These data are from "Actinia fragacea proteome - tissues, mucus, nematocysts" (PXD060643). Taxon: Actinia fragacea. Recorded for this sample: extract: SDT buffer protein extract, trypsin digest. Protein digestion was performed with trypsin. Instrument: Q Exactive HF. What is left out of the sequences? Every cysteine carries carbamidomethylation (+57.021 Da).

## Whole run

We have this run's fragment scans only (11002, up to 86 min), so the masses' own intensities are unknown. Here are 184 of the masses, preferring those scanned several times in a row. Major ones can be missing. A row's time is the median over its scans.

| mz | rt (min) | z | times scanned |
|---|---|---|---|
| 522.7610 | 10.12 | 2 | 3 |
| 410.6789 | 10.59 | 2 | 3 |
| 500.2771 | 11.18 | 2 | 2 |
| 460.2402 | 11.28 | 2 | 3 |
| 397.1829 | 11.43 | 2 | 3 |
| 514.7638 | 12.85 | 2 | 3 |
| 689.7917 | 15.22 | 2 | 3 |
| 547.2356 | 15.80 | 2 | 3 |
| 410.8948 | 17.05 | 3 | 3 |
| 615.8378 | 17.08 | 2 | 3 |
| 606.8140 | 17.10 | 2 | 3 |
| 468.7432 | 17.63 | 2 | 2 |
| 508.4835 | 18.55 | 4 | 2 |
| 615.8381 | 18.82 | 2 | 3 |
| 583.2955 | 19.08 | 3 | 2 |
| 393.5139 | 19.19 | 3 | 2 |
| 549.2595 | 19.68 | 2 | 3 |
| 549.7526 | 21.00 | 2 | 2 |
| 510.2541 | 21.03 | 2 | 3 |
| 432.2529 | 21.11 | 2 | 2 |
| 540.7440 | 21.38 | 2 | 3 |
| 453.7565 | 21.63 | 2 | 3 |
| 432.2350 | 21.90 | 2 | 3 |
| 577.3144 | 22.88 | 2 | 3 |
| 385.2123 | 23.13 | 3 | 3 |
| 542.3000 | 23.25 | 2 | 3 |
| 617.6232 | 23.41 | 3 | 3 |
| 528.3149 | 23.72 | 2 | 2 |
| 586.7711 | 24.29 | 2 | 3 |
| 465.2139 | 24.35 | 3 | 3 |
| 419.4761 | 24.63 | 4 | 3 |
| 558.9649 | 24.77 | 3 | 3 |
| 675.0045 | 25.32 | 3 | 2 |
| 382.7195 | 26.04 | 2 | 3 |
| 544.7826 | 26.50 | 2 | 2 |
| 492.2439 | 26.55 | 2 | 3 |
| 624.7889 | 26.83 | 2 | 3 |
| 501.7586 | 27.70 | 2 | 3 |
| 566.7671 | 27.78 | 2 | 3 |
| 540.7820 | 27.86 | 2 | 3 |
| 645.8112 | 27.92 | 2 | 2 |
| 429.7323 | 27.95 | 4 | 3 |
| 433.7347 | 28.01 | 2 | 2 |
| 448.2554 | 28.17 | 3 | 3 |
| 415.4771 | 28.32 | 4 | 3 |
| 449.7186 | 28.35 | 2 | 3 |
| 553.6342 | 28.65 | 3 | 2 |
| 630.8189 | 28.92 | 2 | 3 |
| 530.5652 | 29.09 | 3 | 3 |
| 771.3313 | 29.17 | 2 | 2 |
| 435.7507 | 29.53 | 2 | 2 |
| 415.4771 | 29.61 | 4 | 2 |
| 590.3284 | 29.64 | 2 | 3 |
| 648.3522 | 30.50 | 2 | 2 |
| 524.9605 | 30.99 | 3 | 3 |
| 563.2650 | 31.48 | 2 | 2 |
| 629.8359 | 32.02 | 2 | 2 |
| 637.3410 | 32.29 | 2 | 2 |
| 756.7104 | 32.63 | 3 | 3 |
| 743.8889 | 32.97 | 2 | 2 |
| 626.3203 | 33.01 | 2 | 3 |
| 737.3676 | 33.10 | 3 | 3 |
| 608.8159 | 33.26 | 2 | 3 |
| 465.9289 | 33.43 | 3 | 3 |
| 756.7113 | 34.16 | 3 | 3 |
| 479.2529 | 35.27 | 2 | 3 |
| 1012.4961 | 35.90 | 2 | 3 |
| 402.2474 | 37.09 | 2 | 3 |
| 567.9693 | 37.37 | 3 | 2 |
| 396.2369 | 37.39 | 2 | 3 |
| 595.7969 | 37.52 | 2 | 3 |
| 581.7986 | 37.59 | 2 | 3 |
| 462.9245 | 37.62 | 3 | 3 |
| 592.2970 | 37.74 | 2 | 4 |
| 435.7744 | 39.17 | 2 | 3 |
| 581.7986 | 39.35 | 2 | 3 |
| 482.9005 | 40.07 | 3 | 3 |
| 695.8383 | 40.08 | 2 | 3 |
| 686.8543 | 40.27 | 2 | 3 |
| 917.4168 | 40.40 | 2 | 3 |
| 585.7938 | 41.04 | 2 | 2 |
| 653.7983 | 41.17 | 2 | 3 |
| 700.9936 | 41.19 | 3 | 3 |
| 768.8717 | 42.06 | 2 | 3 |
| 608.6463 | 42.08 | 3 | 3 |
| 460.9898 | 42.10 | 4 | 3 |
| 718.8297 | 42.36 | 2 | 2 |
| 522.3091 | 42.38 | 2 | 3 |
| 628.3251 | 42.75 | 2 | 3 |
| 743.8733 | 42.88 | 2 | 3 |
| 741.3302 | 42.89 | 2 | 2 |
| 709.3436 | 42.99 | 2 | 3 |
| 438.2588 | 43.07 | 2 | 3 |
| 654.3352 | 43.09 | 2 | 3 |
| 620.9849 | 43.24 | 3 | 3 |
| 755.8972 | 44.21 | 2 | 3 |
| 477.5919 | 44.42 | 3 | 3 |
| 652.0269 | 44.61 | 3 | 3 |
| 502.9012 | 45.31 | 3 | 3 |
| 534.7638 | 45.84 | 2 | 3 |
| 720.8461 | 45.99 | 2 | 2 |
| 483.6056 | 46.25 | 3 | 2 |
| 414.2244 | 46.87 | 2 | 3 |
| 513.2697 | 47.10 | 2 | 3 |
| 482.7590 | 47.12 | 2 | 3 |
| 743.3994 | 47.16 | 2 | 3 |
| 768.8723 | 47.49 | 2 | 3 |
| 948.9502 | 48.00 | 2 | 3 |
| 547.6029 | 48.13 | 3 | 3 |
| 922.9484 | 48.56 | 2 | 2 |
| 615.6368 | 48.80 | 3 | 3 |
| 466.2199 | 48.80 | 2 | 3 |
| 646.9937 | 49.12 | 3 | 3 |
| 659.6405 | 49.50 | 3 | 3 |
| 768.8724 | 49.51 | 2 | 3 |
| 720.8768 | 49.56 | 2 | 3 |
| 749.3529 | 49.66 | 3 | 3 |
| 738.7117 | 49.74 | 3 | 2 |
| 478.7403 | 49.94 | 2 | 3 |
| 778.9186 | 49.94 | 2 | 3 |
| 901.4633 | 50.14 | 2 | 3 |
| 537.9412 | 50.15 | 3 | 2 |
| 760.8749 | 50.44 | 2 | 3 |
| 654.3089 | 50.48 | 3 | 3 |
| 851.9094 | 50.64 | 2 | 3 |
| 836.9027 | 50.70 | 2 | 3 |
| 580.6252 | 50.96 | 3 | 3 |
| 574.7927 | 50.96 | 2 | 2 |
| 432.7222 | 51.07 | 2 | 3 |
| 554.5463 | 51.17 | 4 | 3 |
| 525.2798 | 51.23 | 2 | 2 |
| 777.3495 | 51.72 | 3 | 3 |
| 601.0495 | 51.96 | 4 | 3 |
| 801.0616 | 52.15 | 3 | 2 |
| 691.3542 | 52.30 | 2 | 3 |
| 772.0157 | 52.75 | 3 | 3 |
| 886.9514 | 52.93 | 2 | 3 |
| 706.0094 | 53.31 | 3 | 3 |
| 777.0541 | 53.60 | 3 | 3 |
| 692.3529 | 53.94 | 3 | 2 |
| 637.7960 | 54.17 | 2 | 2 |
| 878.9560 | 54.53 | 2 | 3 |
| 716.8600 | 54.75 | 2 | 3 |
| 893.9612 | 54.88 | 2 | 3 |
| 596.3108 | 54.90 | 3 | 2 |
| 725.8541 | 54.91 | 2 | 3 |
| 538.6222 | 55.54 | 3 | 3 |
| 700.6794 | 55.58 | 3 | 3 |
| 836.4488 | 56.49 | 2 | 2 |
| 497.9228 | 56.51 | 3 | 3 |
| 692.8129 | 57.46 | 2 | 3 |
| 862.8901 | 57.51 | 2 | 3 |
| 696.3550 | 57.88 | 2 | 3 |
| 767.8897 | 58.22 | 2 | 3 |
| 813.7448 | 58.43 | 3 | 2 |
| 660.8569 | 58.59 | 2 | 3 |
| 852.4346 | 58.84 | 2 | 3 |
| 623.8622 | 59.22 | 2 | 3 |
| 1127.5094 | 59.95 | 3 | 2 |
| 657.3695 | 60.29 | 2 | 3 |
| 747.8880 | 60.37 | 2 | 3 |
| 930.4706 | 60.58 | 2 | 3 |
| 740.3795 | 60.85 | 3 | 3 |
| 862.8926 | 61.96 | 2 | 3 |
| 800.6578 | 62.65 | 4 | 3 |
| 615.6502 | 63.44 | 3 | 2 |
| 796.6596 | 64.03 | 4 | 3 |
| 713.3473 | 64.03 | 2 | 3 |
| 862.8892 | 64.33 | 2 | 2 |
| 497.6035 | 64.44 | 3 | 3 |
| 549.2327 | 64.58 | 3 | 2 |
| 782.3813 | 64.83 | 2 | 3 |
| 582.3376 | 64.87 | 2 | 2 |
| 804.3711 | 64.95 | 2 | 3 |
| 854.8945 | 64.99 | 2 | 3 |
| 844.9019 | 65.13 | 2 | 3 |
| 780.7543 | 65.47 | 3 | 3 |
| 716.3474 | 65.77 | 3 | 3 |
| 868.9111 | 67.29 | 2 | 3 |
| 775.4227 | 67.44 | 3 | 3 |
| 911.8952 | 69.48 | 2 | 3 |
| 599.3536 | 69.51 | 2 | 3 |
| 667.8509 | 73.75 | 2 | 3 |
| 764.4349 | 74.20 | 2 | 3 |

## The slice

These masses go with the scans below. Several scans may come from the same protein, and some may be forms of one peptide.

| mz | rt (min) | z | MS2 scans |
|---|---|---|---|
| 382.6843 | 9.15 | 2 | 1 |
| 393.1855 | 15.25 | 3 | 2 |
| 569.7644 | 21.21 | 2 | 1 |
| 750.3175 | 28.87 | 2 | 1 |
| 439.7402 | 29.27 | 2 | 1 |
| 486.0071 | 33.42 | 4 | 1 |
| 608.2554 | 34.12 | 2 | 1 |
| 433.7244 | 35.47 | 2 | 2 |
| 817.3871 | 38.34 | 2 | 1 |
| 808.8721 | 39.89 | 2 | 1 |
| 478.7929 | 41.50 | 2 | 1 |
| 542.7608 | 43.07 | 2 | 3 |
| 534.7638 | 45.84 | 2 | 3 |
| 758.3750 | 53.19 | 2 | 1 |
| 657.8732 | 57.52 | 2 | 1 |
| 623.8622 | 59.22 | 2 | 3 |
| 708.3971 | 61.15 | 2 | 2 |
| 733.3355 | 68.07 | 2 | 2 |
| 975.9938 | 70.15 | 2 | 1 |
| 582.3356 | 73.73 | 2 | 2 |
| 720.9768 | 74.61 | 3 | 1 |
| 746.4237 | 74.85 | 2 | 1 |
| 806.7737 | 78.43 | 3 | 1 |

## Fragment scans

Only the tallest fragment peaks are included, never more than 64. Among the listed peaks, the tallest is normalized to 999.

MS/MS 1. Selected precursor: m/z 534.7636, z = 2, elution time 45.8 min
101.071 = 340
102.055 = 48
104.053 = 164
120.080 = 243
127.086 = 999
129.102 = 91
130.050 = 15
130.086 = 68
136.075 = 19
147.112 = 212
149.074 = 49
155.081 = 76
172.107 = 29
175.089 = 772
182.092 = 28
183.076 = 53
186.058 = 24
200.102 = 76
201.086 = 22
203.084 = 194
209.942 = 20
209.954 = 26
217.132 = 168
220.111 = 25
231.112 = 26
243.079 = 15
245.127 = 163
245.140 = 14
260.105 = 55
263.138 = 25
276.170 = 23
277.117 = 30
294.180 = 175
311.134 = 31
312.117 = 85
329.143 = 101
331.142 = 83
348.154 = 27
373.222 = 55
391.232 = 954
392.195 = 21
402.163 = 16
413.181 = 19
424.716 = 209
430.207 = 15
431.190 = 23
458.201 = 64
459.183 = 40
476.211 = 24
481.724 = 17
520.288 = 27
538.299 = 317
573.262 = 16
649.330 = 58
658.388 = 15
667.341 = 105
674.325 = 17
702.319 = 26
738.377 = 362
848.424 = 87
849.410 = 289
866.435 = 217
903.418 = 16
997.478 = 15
First choice: AMQAEFPFK
Assignment confidence: high, 99%
Protein: ZP domain-containing protein-like (LOC116286477, A0A6P8H8V9, Actinia tenebrosa)
Fragment matches: 101.07: Q immonium, 102.06: E immonium, 104.05: M immonium, 120.08: F immonium, 129.10: y1-H2O, 130.09: y1-NH3, 147.11: y1, 172.11: internal QA-CO, 175.09: a2, 183.08: internal AE-H2O, 200.10: internal QA, 201.09: internal AE, 203.08: b2, 217.13: internal FP-CO, 245.13: internal FP, 260.11: internal MQ, 276.17: y2-H2O, 277.12: internal EF, 294.18: y2, 311.13: internal QAE-H2O, 329.14: internal QAE, 331.14: b3, 348.15: internal AEF, 373.22: y3-H2O, 391.23: y3, 392.20: internal FPF, 424.72: y7-H2O 2+, 476.21: internal QAEF, 520.29: y4-H2O, 538.30: y4, 649.33: y5-H2O, 667.34: y5, 738.38: y6, 848.42: y7-H2O, 849.41: y7-NH3, 866.44: y7, 997.48: y8

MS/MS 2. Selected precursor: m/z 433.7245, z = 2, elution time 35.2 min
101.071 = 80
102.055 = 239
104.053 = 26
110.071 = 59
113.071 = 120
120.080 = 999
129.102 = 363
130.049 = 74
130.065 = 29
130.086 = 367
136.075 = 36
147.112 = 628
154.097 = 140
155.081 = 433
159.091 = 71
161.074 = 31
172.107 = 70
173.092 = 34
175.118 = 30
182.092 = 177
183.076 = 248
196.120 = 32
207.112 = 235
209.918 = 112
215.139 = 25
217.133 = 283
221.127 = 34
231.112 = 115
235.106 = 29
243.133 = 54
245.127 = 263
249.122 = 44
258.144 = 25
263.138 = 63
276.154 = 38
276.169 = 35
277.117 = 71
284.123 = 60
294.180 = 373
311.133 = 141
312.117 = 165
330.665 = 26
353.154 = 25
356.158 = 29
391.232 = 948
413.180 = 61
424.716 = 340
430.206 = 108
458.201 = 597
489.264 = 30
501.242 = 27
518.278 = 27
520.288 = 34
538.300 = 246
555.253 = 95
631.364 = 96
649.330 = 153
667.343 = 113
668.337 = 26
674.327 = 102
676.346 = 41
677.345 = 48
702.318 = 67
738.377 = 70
Compared with scan 1, this peptide measures about 202.08 Da lighter. Shared peaks include that scan's y1, y2, y3, y4, y5 and y6.
First choice: QAEFPFK
Assignment confidence: high, 99%
Protein: ZP domain-containing protein-like (LOC116286477, A0A6P8H8V9, Actinia tenebrosa)
Fragment matches: 101.07: a1, 102.06: E immonium, 120.08: F immonium, 129.10: y1-H2O, 130.09: y1-NH3, 147.11: y1, 172.11: a2, 182.09: b2-H2O, 183.08: b2-NH3, 217.13: internal FP-CO, 245.13: internal FP, 249.12: internal EF-CO, 276.17: y2-H2O, 277.12: internal EF, 294.18: y2, 311.13: b3-H2O, 312.12: b3-NH3, 391.23: y3, 424.72: precursor-H2O 2+, 458.20: b4-H2O, 520.29: y4-H2O, 538.30: y4, 555.25: b5-H2O, 649.33: y5-H2O, 667.34: y5, 702.32: b6-H2O, 738.38: y6

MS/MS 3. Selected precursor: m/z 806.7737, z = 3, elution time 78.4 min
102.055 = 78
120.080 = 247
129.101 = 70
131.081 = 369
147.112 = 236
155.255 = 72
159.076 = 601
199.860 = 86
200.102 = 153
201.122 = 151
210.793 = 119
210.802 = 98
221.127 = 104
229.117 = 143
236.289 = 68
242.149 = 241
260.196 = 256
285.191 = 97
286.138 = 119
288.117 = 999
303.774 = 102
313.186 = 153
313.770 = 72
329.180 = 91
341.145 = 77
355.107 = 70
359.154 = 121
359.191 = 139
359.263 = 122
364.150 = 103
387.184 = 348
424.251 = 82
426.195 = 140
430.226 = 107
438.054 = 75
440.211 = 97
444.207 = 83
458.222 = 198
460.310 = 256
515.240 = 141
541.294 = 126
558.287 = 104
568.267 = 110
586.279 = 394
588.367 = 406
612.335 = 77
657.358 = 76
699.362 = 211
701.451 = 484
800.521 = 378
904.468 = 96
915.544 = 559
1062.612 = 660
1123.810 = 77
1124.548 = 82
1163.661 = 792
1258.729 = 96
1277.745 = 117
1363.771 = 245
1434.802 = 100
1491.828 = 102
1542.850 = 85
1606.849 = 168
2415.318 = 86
First choice: SAEVAGAIIDGASLTFDVLQTVLK
Assignment confidence: high, 99%
Protein: DELTA-actitoxin-Afr1c (A0A515MEN7, Actinia fragacea)
Fragment matches: 102.06: E immonium, 120.08: F immonium, 129.10: y1-H2O, 131.08: a2, 147.11: y1, 159.08: b2, 200.10: internal AGA, 201.12: internal SL, 229.12: internal EV, 242.15: internal LQ, 260.20: y2, 286.14: internal IDG, 288.12: b3, 313.19: internal AGAI, 329.18: internal QTV, 359.19: a4, 359.26: y3, 364.15: internal TFD, 387.18: b4, 430.23: a5, 440.21: b5-H2O, 458.22: b5, 460.31: y4, 515.24: b6, 558.29: a7, 568.27: b7-H2O, 586.28: b7, 588.37: y5, 699.36: b8, 701.45: y6, 800.52: y7, 915.54: y8, 1062.61: y9, 1124.55: b13-H2O, 1163.66: y10, 1258.73: y11-H2O, 1363.77: y12, 1434.80: y13, 1491.83: y14, 1606.85: y15

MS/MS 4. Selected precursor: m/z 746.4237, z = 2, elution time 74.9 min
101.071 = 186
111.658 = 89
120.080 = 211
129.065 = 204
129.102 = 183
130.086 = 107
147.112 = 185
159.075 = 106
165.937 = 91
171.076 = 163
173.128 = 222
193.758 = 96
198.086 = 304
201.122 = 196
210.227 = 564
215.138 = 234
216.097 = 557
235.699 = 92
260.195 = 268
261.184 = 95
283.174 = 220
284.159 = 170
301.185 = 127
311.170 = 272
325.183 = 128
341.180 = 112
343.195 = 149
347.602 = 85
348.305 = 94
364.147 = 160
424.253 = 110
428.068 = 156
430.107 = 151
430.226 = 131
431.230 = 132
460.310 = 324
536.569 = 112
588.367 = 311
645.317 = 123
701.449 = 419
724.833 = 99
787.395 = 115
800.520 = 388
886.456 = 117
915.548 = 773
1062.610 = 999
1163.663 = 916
Against scan 3, the neutral mass is about 926.47 Da lighter. The peaks in common include scan 3's y2, y4, y5, y6, y7, y8, y9 and y10.
First choice: GASLTFDVLQTVLK
Assignment confidence: high, 99%
Protein: DELTA-actitoxin-Afr1c (A0A515MEN7, Actinia fragacea)
Fragment matches: 101.07: a2, 120.08: F immonium, 129.07: b2, 129.10: y1-H2O, 130.09: y1-NH3, 147.11: y1, 159.08: internal AS, 173.13: internal SL-CO, 198.09: b3-H2O, 201.12: internal SL, 215.14: internal LT, 216.10: b3, 260.20: y2, 311.17: b4-H2O, 325.18: internal LQT-H2O, 343.20: internal LQT, 364.15: internal TFD, 430.23: b5, 460.31: y4, 588.37: y5, 701.45: y6, 800.52: y7, 886.46: b9-H2O, 915.55: y8, 1062.61: y9, 1163.66: y10

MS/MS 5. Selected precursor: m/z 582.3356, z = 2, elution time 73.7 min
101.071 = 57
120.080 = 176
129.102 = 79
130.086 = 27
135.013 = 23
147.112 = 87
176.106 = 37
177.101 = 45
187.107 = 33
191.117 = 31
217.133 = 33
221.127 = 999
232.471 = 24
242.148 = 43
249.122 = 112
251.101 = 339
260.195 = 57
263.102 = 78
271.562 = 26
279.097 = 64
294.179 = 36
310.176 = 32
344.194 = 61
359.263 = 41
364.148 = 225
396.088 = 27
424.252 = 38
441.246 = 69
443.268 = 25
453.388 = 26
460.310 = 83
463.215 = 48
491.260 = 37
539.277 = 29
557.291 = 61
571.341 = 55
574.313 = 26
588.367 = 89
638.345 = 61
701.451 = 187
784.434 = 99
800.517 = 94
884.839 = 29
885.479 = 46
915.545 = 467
Compared with scan 4, this peptide measures about 328.18 Da lighter. The peaks in common include that scan's y1, y2, y4, y5, y6, y7 and y8.
First choice: TFDVLQTVLK
Assignment confidence: high, 99%
Protein: DELTA-actitoxin-Afr1c (A0A515MEN7, Actinia fragacea)
Fragment matches: 101.07: Q immonium, 120.08: F immonium, 129.10: y1-H2O, 130.09: y1-NH3, 147.11: y1, 221.13: a2, 242.15: internal LQ, 249.12: b2, 260.20: y2, 263.10: internal FD, 359.26: y3, 364.15: b3, 460.31: y4, 463.22: b4, 571.34: y5-NH3, 588.37: y5, 701.45: y6, 800.52: y7, 915.55: y8

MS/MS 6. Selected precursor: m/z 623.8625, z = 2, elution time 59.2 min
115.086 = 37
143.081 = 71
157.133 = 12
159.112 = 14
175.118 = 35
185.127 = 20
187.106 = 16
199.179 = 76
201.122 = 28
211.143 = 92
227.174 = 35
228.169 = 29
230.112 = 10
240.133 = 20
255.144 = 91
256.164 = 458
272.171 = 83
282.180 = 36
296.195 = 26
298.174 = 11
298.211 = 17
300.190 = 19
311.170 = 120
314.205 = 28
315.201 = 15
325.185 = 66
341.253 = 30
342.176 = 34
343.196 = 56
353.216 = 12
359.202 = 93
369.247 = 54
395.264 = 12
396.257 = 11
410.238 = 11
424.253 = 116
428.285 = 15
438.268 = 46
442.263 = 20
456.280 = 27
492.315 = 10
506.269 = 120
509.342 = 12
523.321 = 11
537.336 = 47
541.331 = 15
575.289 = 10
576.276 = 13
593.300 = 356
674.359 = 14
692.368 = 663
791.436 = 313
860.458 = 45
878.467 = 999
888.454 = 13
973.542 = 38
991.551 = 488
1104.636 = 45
First choice: AAILSVVSFSPR
Assignment confidence: high, 99%
Protein: ZP domain-containing protein-like (LOC116286477, A0A6P8H8V9, Actinia tenebrosa)
Fragment matches: 115.09: a2, 143.08: b2, 157.13: internal AI-CO, 159.11: internal SV-CO, 175.12: y1, 185.13: internal AI, 187.11: internal SV, 199.18: internal IL-CO, 201.12: internal LS, 227.17: internal IL, 228.17: a3, 255.14: y2-NH3, 256.16: b3, 272.17: y2, 282.18: internal LSV-H2O, 296.20: internal ILS-H2O, 298.21: internal AIL, 300.19: internal LSV, 314.21: internal ILS, 341.25: a4, 342.18: y3-NH3, 359.20: y3, 369.25: b4, 428.29: a5, 438.27: b5-H2O, 456.28: b5, 506.27: y4, 537.34: b6-H2O, 575.29: y5-H2O, 576.28: y5-NH3, 593.30: y5, 674.36: y6-H2O, 692.37: y6, 791.44: y7, 860.46: y8-H2O, 878.47: y8, 973.54: y9-H2O, 991.55: y9, 1104.64: y10

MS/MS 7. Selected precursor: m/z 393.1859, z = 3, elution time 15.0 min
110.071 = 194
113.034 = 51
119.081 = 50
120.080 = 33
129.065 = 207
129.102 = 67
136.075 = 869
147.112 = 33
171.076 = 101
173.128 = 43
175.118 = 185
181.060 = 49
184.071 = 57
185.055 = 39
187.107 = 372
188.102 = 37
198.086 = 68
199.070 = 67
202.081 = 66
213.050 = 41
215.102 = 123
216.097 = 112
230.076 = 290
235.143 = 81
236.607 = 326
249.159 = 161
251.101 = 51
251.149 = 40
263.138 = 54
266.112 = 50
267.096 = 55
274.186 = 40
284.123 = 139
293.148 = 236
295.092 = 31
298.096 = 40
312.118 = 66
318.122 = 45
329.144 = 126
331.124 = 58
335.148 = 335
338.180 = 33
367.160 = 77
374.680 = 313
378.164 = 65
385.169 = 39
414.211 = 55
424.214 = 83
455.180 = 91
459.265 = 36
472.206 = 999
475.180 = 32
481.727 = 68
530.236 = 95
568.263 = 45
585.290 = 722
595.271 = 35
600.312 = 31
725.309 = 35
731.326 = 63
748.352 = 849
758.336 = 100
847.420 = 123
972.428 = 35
First choice: TNDVYLHCR
Assignment confidence: high, 99%
Protein: ZP domain-containing protein-like (LOC116286477, A0A6P8H8V9, Actinia tenebrosa)
Fragment matches: 110.07: H immonium, 136.08: Y immonium, 175.12: y1, 187.11: internal DV-CO, 188.10: a2, 198.09: b2-H2O, 199.07: b2-NH3, 202.08: internal ND-CO, 215.10: internal DV, 216.10: b2, 230.08: internal ND, 235.14: internal VY-CO, 236.61: y3 2+, 251.15: internal LH, 263.14: internal VY, 293.15: y4 2+, 298.10: internal HC, 318.12: y2-NH3, 329.14: internal NDV, 331.12: b3, 335.15: y2, 374.68: y5 2+, 378.16: internal DVY, 414.21: internal YLH, 424.21: y6 2+, 455.18: y3-NH3, 472.21: y3, 481.73: y7 2+, 530.24: y8-NH3 2+, 568.26: y4-NH3, 585.29: y4, 731.33: y5-NH3, 748.35: y5, 847.42: y6

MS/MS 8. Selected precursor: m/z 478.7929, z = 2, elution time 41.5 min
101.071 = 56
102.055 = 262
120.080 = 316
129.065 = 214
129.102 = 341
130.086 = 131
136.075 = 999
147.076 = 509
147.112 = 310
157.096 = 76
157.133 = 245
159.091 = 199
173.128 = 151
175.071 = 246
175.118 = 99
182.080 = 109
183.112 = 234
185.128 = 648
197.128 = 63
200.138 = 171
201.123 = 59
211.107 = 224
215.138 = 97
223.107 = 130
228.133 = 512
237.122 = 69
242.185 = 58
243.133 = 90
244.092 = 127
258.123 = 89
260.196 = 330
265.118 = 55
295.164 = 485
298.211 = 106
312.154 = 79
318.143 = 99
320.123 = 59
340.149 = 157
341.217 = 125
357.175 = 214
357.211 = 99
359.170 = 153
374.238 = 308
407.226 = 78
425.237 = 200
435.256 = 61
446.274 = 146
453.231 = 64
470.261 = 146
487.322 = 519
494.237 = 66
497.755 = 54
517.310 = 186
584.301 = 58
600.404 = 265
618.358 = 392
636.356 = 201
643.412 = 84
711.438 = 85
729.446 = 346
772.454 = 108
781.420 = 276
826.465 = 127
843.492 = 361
First choice: LNELLNIK
Assignment confidence: high, 99%
Protein: ZP domain-containing protein-like (LOC116286477, A0A6P8H8V9, Actinia tenebrosa)
Fragment matches: 102.06: E immonium, 129.10: y1-H2O, 130.09: y1-NH3, 147.11: y1, 200.14: a2, 211.11: b2-NH3, 228.13: b2, 242.19: y2-H2O, 260.20: y2, 340.15: b3-NH3, 341.22: internal LLN, 357.18: b3, 357.21: y3-NH3, 374.24: y3, 453.23: b4-NH3, 470.26: b4, 487.32: y4, 600.40: y5, 711.44: y6-H2O, 729.45: y6, 826.47: y7-NH3, 843.49: y7

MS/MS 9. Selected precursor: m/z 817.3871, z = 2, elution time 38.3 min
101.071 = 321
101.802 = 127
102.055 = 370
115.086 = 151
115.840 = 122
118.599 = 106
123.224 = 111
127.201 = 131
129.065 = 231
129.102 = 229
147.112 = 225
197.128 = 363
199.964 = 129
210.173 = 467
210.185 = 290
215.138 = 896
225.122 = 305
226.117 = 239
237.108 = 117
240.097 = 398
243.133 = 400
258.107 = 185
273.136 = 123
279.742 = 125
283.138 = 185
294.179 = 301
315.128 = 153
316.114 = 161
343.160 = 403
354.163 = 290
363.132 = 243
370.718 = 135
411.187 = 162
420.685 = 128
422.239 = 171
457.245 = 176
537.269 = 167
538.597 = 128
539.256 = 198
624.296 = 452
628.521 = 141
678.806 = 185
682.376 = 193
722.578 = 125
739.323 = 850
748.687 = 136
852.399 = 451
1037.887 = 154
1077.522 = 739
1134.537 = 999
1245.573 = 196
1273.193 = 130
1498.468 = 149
First choice: none found

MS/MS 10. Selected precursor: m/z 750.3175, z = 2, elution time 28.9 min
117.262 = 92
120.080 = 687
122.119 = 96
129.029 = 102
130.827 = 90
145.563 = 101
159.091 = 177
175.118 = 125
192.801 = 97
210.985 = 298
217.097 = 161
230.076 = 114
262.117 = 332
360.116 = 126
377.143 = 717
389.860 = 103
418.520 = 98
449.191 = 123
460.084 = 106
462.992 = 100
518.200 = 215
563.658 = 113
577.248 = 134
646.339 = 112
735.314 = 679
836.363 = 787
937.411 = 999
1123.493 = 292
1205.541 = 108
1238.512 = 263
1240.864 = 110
First choice: FNDWTTGTQCNR
Assignment confidence: high, 99%
Protein: Uncharacterized protein LOC116293127 (LOC116293127, A0A6P8HN24, Actinia tenebrosa)
Fragment matches: 120.08: F immonium, 159.09: W immonium, 175.12: y1, 230.08: internal ND, 262.12: b2, 360.12: b3-NH3, 377.14: b3, 449.19: y3, 577.25: y4, 735.31: y6, 836.36: y7, 937.41: y8, 1123.49: y9, 1238.51: y10

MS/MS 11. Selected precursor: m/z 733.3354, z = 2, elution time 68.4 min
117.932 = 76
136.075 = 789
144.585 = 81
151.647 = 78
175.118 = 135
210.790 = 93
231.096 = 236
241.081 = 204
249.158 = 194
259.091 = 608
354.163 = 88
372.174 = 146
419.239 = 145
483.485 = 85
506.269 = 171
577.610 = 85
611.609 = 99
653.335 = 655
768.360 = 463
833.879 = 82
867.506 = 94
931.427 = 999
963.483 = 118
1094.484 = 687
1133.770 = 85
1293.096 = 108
First choice: EELYYDFSPFR
Assignment confidence: high, 99%
Protein: DELTA-actitoxin-Afr1c (A0A515MEN7, Actinia fragacea)
Fragment matches: 136.08: Y immonium, 175.12: y1, 231.10: a2, 241.08: b2-H2O, 259.09: b2, 354.16: b3-H2O, 372.17: b3, 419.24: y3, 506.27: y4, 653.34: y5, 768.36: y6, 931.43: y7, 1094.48: y8

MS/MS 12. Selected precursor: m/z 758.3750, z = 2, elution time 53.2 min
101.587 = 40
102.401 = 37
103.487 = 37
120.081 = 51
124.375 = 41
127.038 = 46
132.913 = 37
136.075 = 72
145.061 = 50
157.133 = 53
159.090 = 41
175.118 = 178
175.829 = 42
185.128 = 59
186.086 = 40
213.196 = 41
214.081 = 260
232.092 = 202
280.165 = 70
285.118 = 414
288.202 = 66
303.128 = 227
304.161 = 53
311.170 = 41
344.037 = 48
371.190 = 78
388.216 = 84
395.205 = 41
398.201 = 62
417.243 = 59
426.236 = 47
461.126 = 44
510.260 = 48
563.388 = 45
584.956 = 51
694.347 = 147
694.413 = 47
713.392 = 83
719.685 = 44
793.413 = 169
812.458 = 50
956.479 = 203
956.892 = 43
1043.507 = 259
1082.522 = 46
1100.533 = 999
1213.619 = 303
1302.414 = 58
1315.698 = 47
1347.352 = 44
First choice: no peptide assigned

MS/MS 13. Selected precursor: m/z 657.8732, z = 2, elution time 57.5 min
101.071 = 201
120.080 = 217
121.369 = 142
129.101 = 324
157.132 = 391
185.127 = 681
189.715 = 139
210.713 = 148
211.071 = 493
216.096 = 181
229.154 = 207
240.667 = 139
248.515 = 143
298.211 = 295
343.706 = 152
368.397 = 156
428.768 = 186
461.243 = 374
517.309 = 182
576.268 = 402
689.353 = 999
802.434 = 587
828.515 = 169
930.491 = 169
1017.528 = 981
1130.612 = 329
First choice: ALLSQILDQSAR
Assignment confidence: high, 99%
Protein: Programmed cell death protein 5 (LOC116304731, A0A6P8IWM2, Actinia tenebrosa)
Fragment matches: 101.07: Q immonium, 157.13: a2, 185.13: b2, 216.10: internal SQ, 298.21: b3, 461.24: y4, 576.27: y5, 689.35: y6, 802.43: y7, 930.49: y8, 1017.53: y9, 1130.61: y10

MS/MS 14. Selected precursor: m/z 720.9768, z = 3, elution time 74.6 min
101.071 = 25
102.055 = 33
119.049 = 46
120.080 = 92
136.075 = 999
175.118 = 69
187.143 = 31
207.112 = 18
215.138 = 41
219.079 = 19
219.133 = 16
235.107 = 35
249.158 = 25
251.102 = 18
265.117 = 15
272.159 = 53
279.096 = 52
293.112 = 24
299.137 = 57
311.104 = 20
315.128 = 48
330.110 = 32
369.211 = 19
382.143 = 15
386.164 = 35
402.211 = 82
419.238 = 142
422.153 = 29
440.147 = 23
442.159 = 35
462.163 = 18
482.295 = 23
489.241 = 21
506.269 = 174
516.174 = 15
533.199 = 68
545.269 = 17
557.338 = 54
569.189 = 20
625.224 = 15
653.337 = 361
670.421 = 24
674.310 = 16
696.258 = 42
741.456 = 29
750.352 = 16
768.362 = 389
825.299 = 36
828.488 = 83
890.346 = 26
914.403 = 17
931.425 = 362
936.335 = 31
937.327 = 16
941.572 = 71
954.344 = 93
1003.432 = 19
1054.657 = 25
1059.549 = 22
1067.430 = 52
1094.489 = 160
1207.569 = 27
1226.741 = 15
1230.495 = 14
Against scan 11, the neutral mass is about 695.25 Da heavier. Shared peaks include that scan's y1, y3, y4, y5, y6, y7 and y8. Shifted by that mass: scan 11's b2 to 954.34 (b8 here), b3 to 1067.43 (b9 here).
First choice: ADQAM(+15.99)YEELYYDFSPFR
Assignment confidence: high, 99%
Protein: DELTA-actitoxin-Afr1c (A0A515MEN7, Actinia fragacea)
Fragment matches: 101.07: Q immonium, 102.06: E immonium, 120.08: F immonium, 136.08: Y immonium, 175.12: y1, 207.11: internal FS-CO, 219.08: internal AM(+15.99), 235.11: internal FS, 251.10: internal YD-CO, 265.12: internal YE-CO, 279.10: internal YD, 293.11: internal YE, 311.10: internal M(+15.99)Y, 315.13: b3, 382.14: internal AM(+15.99)Y, 386.16: b4, 402.21: y3-NH3, 419.24: y3, 422.15: internal YEE, 440.15: internal M(+15.99)YE, 442.16: internal YYD, 462.16: internal DQAM(+15.99), 489.24: y4-NH3, 506.27: y4, 516.17: b5-NH3, 533.20: b5, 569.19: internal M(+15.99)YEE, 653.34: y5, 696.26: b6, 750.35: y6-H2O, 768.36: y6, 825.30: b7, 890.35: b8-CH4SO, 914.40: y7-NH3, 931.43: y7, 936.34: b8-H2O, 937.33: b8-NH3, 954.34: b8, 1003.43: b9-CH4SO, 1067.43: b9, 1094.49: y8, 1207.57: y9, 1230.50: b10

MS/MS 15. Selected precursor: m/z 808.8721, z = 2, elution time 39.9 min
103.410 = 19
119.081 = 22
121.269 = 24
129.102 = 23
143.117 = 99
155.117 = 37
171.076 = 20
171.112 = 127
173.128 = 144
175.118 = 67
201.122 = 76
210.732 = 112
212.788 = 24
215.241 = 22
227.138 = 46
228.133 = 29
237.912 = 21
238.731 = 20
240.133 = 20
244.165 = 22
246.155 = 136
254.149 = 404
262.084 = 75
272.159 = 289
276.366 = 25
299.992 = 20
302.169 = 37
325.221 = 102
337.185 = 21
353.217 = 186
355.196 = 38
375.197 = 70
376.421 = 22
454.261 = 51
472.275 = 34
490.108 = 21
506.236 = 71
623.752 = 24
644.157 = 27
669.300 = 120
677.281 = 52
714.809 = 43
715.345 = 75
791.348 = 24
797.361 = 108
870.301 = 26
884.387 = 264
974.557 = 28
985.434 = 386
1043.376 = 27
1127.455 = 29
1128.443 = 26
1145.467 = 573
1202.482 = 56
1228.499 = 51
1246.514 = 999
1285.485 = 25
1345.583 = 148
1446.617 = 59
First choice: GLTVTCTSQYMEAR
Assignment confidence: high, 99%
Protein: ZP domain-containing protein-like (LOC116286477, A0A6P8H8V9, Actinia tenebrosa)
Fragment matches: 143.12: a2, 171.11: b2, 173.13: internal TV-CO, 175.12: y1, 201.12: internal TV, 244.17: a3, 246.16: y2, 254.15: b3-H2O, 262.08: internal TC, 272.16: b3, 302.17: internal TVT, 353.22: b4-H2O, 375.20: y3, 454.26: b5-H2O, 472.28: b5, 506.24: y4, 669.30: y5, 714.81: y12-H2O 2+, 715.35: b7-H2O, 797.36: y6, 884.39: y7, 985.43: y8, 1127.46: y9-H2O, 1128.44: y9-NH3, 1145.47: y9, 1228.50: y10-H2O, 1246.51: y10, 1345.58: y11, 1446.62: y12

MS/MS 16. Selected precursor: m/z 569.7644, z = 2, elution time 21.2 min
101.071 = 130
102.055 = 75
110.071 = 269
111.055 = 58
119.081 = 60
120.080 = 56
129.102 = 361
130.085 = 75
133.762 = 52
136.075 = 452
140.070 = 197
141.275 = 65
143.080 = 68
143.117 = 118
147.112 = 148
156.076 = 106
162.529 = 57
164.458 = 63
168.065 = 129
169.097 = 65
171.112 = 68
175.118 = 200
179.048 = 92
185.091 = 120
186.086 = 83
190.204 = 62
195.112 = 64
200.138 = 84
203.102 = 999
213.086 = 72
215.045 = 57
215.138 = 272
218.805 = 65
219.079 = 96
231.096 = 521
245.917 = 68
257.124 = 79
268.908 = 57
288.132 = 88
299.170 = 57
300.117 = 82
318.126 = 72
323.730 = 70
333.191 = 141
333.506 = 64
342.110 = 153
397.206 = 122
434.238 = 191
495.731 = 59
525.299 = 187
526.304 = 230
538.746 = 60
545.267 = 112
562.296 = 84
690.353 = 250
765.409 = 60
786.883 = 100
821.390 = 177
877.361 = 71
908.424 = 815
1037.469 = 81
First choice: TESMQQTWK
Assignment confidence: high, 99%
Protein: FK506-binding protein 5-like (LOC116290839, A0A6P8HFQ2, Actinia tenebrosa)
Fragment matches: 101.07: Q immonium, 102.06: E immonium, 129.10: y1-H2O, 130.09: y1-NH3, 147.11: y1, 203.10: a2, 213.09: b2-H2O, 219.08: internal SM, 231.10: b2, 257.12: internal QQ, 288.13: internal TW, 300.12: b3-H2O, 318.13: b3, 333.19: y2, 434.24: y3, 545.27: y4-NH3, 562.30: y4, 690.35: y5, 821.39: y6, 908.42: y7, 1037.47: y8

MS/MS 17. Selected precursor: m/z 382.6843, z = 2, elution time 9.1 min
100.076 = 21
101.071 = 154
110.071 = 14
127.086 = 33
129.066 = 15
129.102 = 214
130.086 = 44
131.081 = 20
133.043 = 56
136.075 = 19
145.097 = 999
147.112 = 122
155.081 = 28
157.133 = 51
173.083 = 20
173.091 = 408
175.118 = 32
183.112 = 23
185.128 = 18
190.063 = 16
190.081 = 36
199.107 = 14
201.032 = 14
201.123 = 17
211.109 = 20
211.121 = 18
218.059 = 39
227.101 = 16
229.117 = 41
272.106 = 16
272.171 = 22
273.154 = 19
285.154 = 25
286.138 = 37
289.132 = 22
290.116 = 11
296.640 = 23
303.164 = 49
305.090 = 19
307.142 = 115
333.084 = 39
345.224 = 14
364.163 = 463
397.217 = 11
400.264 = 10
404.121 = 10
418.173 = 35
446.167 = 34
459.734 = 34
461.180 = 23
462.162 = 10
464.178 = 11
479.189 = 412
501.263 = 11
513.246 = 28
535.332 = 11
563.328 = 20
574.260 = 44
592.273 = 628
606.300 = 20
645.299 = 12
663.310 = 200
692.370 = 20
First choice: TALDGCK
Assignment confidence: high, 99%
Protein: ZP domain-containing protein-like (LOC116286477, A0A6P8H8V9, Actinia tenebrosa)
Fragment matches: 129.10: y1-H2O, 130.09: y1-NH3, 133.04: C(cam) immonium, 145.10: a2, 147.11: y1, 155.08: b2-H2O, 157.13: internal AL-CO, 173.09: b2, 185.13: internal AL, 190.06: internal GC-CO, 201.12: internal LD-CO, 218.06: internal GC, 229.12: internal LD, 286.14: internal LDG, 289.13: y2-H2O, 290.12: y2-NH3, 296.64: y5 2+, 307.14: y2, 333.08: internal DGC, 364.16: y3, 446.17: internal LDGC, 461.18: y4-H2O, 462.16: y4-NH3, 479.19: y4, 574.26: y5-H2O, 592.27: y5, 645.30: y6-H2O, 663.31: y6

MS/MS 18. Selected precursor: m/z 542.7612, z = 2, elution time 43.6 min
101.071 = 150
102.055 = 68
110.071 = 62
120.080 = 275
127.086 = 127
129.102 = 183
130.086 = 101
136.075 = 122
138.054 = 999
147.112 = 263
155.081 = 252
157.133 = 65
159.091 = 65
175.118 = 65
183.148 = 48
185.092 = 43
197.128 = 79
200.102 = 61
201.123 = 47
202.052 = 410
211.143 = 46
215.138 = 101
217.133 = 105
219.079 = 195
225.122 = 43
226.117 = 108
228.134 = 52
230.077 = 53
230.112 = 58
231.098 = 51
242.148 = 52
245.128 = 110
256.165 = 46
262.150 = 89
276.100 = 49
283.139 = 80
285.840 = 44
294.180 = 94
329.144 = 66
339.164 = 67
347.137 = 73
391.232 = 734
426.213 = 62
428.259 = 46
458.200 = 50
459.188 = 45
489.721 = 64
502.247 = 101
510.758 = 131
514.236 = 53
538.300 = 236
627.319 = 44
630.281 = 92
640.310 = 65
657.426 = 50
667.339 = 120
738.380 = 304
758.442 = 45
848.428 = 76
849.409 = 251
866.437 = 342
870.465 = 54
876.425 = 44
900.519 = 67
Against scan 1, this peptide measures about 16.00 Da heavier. The peaks in common include that scan's y1, y2, y3, y4, y5, y6 and y7. Moved by the same mass: scan 1's b2 to 219.08, b3 to 347.14.
First choice: AM(+15.99)QAEFPFK
Assignment confidence: high, 99%
Protein: ZP domain-containing protein-like (LOC116286477, A0A6P8H8V9, Actinia tenebrosa)
Fragment matches: 101.07: Q immonium, 102.06: E immonium, 120.08: F immonium, 129.10: y1-H2O, 130.09: y1-NH3, 147.11: y1, 155.08: b2-CH4SO, 219.08: b2, 283.14: b3-CH4SO, 294.18: y2, 329.14: internal QAE, 347.14: b3, 391.23: y3, 510.76: precursor-CH4SO 2+, 538.30: y4, 630.28: b6-CH4SO, 667.34: y5, 738.38: y6, 848.43: y7-H2O, 849.41: y7-NH3, 866.44: y7

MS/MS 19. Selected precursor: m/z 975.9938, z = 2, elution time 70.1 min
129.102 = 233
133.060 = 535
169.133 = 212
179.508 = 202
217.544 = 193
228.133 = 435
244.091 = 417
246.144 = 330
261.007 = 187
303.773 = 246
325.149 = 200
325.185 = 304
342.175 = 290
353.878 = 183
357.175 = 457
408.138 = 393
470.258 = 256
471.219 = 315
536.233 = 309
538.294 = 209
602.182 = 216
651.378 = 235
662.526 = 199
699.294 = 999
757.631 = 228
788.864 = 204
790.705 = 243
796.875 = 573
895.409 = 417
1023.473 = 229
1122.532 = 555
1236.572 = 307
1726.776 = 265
First choice: KYEDYPVQVNLNELLN
Assignment confidence: high, 99%
Protein: ZP domain-containing protein-like (LOC116286477, A0A6P8H8V9, Actinia tenebrosa)
Fragment matches: 133.06: y1, 228.13: y2-H2O, 244.09: internal NE, 246.14: y2, 325.19: internal PVQ, 342.18: internal QVN, 357.18: internal LNE, 408.14: internal YED, 470.26: y4-H2O, 471.22: internal NLNE, 536.23: b4, 538.29: internal PVQVN, 651.38: internal PVQVNL, 699.29: b5, 796.88: b13 2+, 895.41: b7, 1023.47: b8, 1122.53: b9, 1236.57: b10

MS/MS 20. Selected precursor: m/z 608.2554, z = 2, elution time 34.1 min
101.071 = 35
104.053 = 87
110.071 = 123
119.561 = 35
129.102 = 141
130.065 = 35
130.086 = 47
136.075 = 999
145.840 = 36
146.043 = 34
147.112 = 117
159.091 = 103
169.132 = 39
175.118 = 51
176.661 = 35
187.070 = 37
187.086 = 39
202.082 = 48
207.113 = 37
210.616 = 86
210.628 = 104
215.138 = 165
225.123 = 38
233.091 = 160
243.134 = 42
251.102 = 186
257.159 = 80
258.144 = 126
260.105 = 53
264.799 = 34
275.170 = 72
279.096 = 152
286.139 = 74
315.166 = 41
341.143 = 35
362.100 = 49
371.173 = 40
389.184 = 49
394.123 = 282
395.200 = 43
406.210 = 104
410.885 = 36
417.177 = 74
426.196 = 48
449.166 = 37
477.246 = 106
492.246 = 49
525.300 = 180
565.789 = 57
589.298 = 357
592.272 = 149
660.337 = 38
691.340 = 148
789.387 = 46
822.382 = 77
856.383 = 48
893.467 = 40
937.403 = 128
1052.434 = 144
First choice: YDDMVDAMQK
Assignment confidence: high, 99%
Protein: 14-3-3-like protein 2 (LOC116301142, A0A6P8IGQ7, Actinia tenebrosa)
Fragment matches: 101.07: Q immonium, 104.05: M immonium, 129.10: y1-H2O, 130.09: y1-NH3, 136.08: Y immonium, 147.11: y1, 187.07: internal DA, 251.10: a2, 257.16: y2-H2O, 258.14: y2-NH3, 260.11: internal MQ, 275.17: y2, 279.10: b2, 286.14: internal VDA, 362.10: internal DDM, 389.18: y3-NH3, 394.12: b3, 406.21: y3, 417.18: internal MVDA, 477.25: y4, 592.27: y5, 691.34: y6, 822.38: y7, 937.40: y8, 1052.43: y9

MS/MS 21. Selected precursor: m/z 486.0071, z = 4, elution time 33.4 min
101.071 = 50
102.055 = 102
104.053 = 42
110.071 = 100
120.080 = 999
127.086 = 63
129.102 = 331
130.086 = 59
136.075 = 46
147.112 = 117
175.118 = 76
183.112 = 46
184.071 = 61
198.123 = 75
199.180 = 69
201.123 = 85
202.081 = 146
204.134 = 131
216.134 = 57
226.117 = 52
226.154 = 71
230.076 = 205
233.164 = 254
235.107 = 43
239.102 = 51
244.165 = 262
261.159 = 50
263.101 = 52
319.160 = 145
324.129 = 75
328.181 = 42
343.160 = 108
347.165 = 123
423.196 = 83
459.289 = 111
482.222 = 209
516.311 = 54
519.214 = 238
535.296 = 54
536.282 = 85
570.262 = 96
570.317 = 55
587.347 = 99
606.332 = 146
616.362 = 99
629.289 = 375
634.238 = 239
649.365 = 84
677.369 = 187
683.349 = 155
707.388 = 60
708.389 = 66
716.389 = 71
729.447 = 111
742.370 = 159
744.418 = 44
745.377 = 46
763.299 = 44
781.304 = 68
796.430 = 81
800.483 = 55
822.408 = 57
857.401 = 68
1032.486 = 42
First choice: LFGEHVLLSNDEQSKPK
Assignment confidence: high, 99%
Protein: FK506-binding protein 5-like (LOC116290839, A0A6P8HFQ2, Actinia tenebrosa)
Fragment matches: 101.07: Q immonium, 102.06: E immonium, 110.07: H immonium, 120.08: F immonium, 129.10: y1-H2O, 130.09: y1-NH3, 147.11: y1, 226.15: y2-H2O, 233.16: a2, 244.17: y2, 261.16: b2, 324.13: internal GEH, 423.20: internal GEHV, 459.29: y4, 570.32: y5-NH3, 587.35: y5, 683.35: b6, 716.39: y6, 796.43: b7, 1032.49: y9

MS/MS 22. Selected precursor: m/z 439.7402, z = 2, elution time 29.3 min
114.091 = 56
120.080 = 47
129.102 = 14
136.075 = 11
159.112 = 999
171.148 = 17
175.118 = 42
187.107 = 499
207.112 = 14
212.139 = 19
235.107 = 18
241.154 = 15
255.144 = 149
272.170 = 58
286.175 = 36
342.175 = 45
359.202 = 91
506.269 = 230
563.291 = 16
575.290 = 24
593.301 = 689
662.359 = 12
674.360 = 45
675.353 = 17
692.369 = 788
Relative to scan 6, the neutral mass is about 368.24 Da lighter. Recurring here: that scan's y1, y2, y3, y4, y5 and y6.
First choice: SVVSFSPR
Assignment confidence: high, 99%
Protein: ZP domain-containing protein-like (LOC116286477, A0A6P8H8V9, Actinia tenebrosa)
Fragment matches: 120.08: F immonium, 159.11: a2, 175.12: y1, 187.11: b2, 207.11: internal SF-CO, 235.11: internal SF, 255.14: y2-NH3, 272.17: y2, 286.18: b3, 342.18: y3-NH3, 359.20: y3, 506.27: y4, 575.29: y5-H2O, 593.30: y5, 674.36: y6-H2O, 692.37: y6

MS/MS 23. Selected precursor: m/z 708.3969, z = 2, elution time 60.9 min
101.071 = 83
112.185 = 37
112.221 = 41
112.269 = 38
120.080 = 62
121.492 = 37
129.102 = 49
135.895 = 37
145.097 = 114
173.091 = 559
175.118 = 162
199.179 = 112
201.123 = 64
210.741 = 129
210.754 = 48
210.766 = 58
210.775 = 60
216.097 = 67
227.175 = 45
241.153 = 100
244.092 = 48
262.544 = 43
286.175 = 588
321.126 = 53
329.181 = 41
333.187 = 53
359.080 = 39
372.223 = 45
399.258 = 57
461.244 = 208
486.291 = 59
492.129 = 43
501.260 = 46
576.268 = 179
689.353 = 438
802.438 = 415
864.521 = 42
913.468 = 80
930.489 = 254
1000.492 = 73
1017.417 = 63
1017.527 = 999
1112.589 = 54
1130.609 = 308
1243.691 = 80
Relative to scan 13, this peptide measures about 101.05 Da heavier. Recurring here: scan 13's y4, y5, y6, y7, y8, y9 and y10. Shifted by that mass: that scan's b2 to 286.18 (b3 here), b3 to 399.26 (b4 here).
First choice: TALLSQILDQSAR
Assignment confidence: high, 99%
Protein: Programmed cell death protein 5 (LOC116304731, A0A6P8IWM2, Actinia tenebrosa)
Fragment matches: 101.07: Q immonium, 145.10: a2, 173.09: b2, 175.12: y1, 199.18: internal LL-CO, 201.12: internal LS, 216.10: internal SQ, 227.18: internal LL, 244.09: internal DQ, 286.18: b3, 329.18: internal LSQ, 333.19: y3, 399.26: b4, 461.24: y4, 486.29: b5, 576.27: y5, 689.35: y6, 802.44: y7, 913.47: y8-NH3, 930.49: y8, 1000.49: y9-NH3, 1017.53: y9, 1130.61: y10, 1243.69: y11

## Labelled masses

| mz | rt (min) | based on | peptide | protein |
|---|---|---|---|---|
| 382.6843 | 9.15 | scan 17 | TALDGCK | ZP domain-containing protein-like (A0A6P8H8V9) |
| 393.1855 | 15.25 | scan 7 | TNDVYLHCR | ZP domain-containing protein-like (A0A6P8H8V9) |
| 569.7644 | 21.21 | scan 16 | TESMQQTWK | FK506-binding protein 5-like (A0A6P8HFQ2) |
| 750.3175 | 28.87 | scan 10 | FNDWTTGTQCNR | Uncharacterized protein LOC116293127 (A0A6P8HN24) |
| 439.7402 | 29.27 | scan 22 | SVVSFSPR | ZP domain-containing protein-like (A0A6P8H8V9) |
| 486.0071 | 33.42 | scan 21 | LFGEHVLLSNDEQSKPK | FK506-binding protein 5-like (A0A6P8HFQ2) |
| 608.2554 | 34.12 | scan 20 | YDDMVDAMQK | 14-3-3-like protein 2 (A0A6P8IGQ7) |
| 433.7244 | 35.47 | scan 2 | QAEFPFK | ZP domain-containing protein-like (A0A6P8H8V9) |
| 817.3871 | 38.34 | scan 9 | not assigned | - |
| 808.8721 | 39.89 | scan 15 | GLTVTCTSQYMEAR | ZP domain-containing protein-like (A0A6P8H8V9) |
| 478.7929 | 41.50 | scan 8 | LNELLNIK | ZP domain-containing protein-like (A0A6P8H8V9) |
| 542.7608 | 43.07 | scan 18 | AM(+15.99)QAEFPFK | ZP domain-containing protein-like (A0A6P8H8V9) |
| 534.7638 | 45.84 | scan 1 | AMQAEFPFK | ZP domain-containing protein-like (A0A6P8H8V9) |
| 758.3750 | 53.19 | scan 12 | not assigned | - |
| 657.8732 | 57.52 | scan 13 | ALLSQILDQSAR | Programmed cell death protein 5 (A0A6P8IWM2) |
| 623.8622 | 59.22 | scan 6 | AAILSVVSFSPR | ZP domain-containing protein-like (A0A6P8H8V9) |
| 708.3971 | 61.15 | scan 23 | TALLSQILDQSAR | Programmed cell death protein 5 (A0A6P8IWM2) |
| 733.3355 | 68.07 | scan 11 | EELYYDFSPFR | DELTA-actitoxin-Afr1c (A0A515MEN7) |
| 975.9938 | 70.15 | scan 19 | KYEDYPVQVNLNELLN | ZP domain-containing protein-like (A0A6P8H8V9) |
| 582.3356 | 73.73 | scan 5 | TFDVLQTVLK | DELTA-actitoxin-Afr1c (A0A515MEN7) |
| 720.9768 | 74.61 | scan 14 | ADQAM(+15.99)YEELYYDFSPFR | DELTA-actitoxin-Afr1c (A0A515MEN7) |
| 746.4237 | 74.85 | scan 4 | GASLTFDVLQTVLK | DELTA-actitoxin-Afr1c (A0A515MEN7) |
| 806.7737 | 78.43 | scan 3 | SAEVAGAIIDGASLTFDVLQTVLK | DELTA-actitoxin-Afr1c (A0A515MEN7) |

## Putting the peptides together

- Scans 1, 2, 6, 7, 8, 15, 17, 18, 19 and 22: 9 peptides of ZP domain-containing protein-like (LOC116286477, A0A6P8H8V9, Actinia tenebrosa). These scans cover residues 48-61, 96-102, 134-142, 148-159, 188-205 and 275-283 of its 392 residues.
- Scans 3, 4, 5, 11 and 14: 5 peptides of DELTA-actitoxin-Afr1c (A0A515MEN7, Actinia fragacea). These scans cover residues 1-24 and 128-144 of its 179 residues.
- Scans 13 and 23: 2 peptides of Programmed cell death protein 5 (LOC116304731, A0A6P8IWM2, Actinia tenebrosa). These scans cover residues 47-59 of its 130 residues.
- Scans 16 and 21: 2 peptides of FK506-binding protein 5-like (LOC116290839, A0A6P8HFQ2, Actinia tenebrosa). These scans cover residues 302-310 and 356-372 of its 643 residues.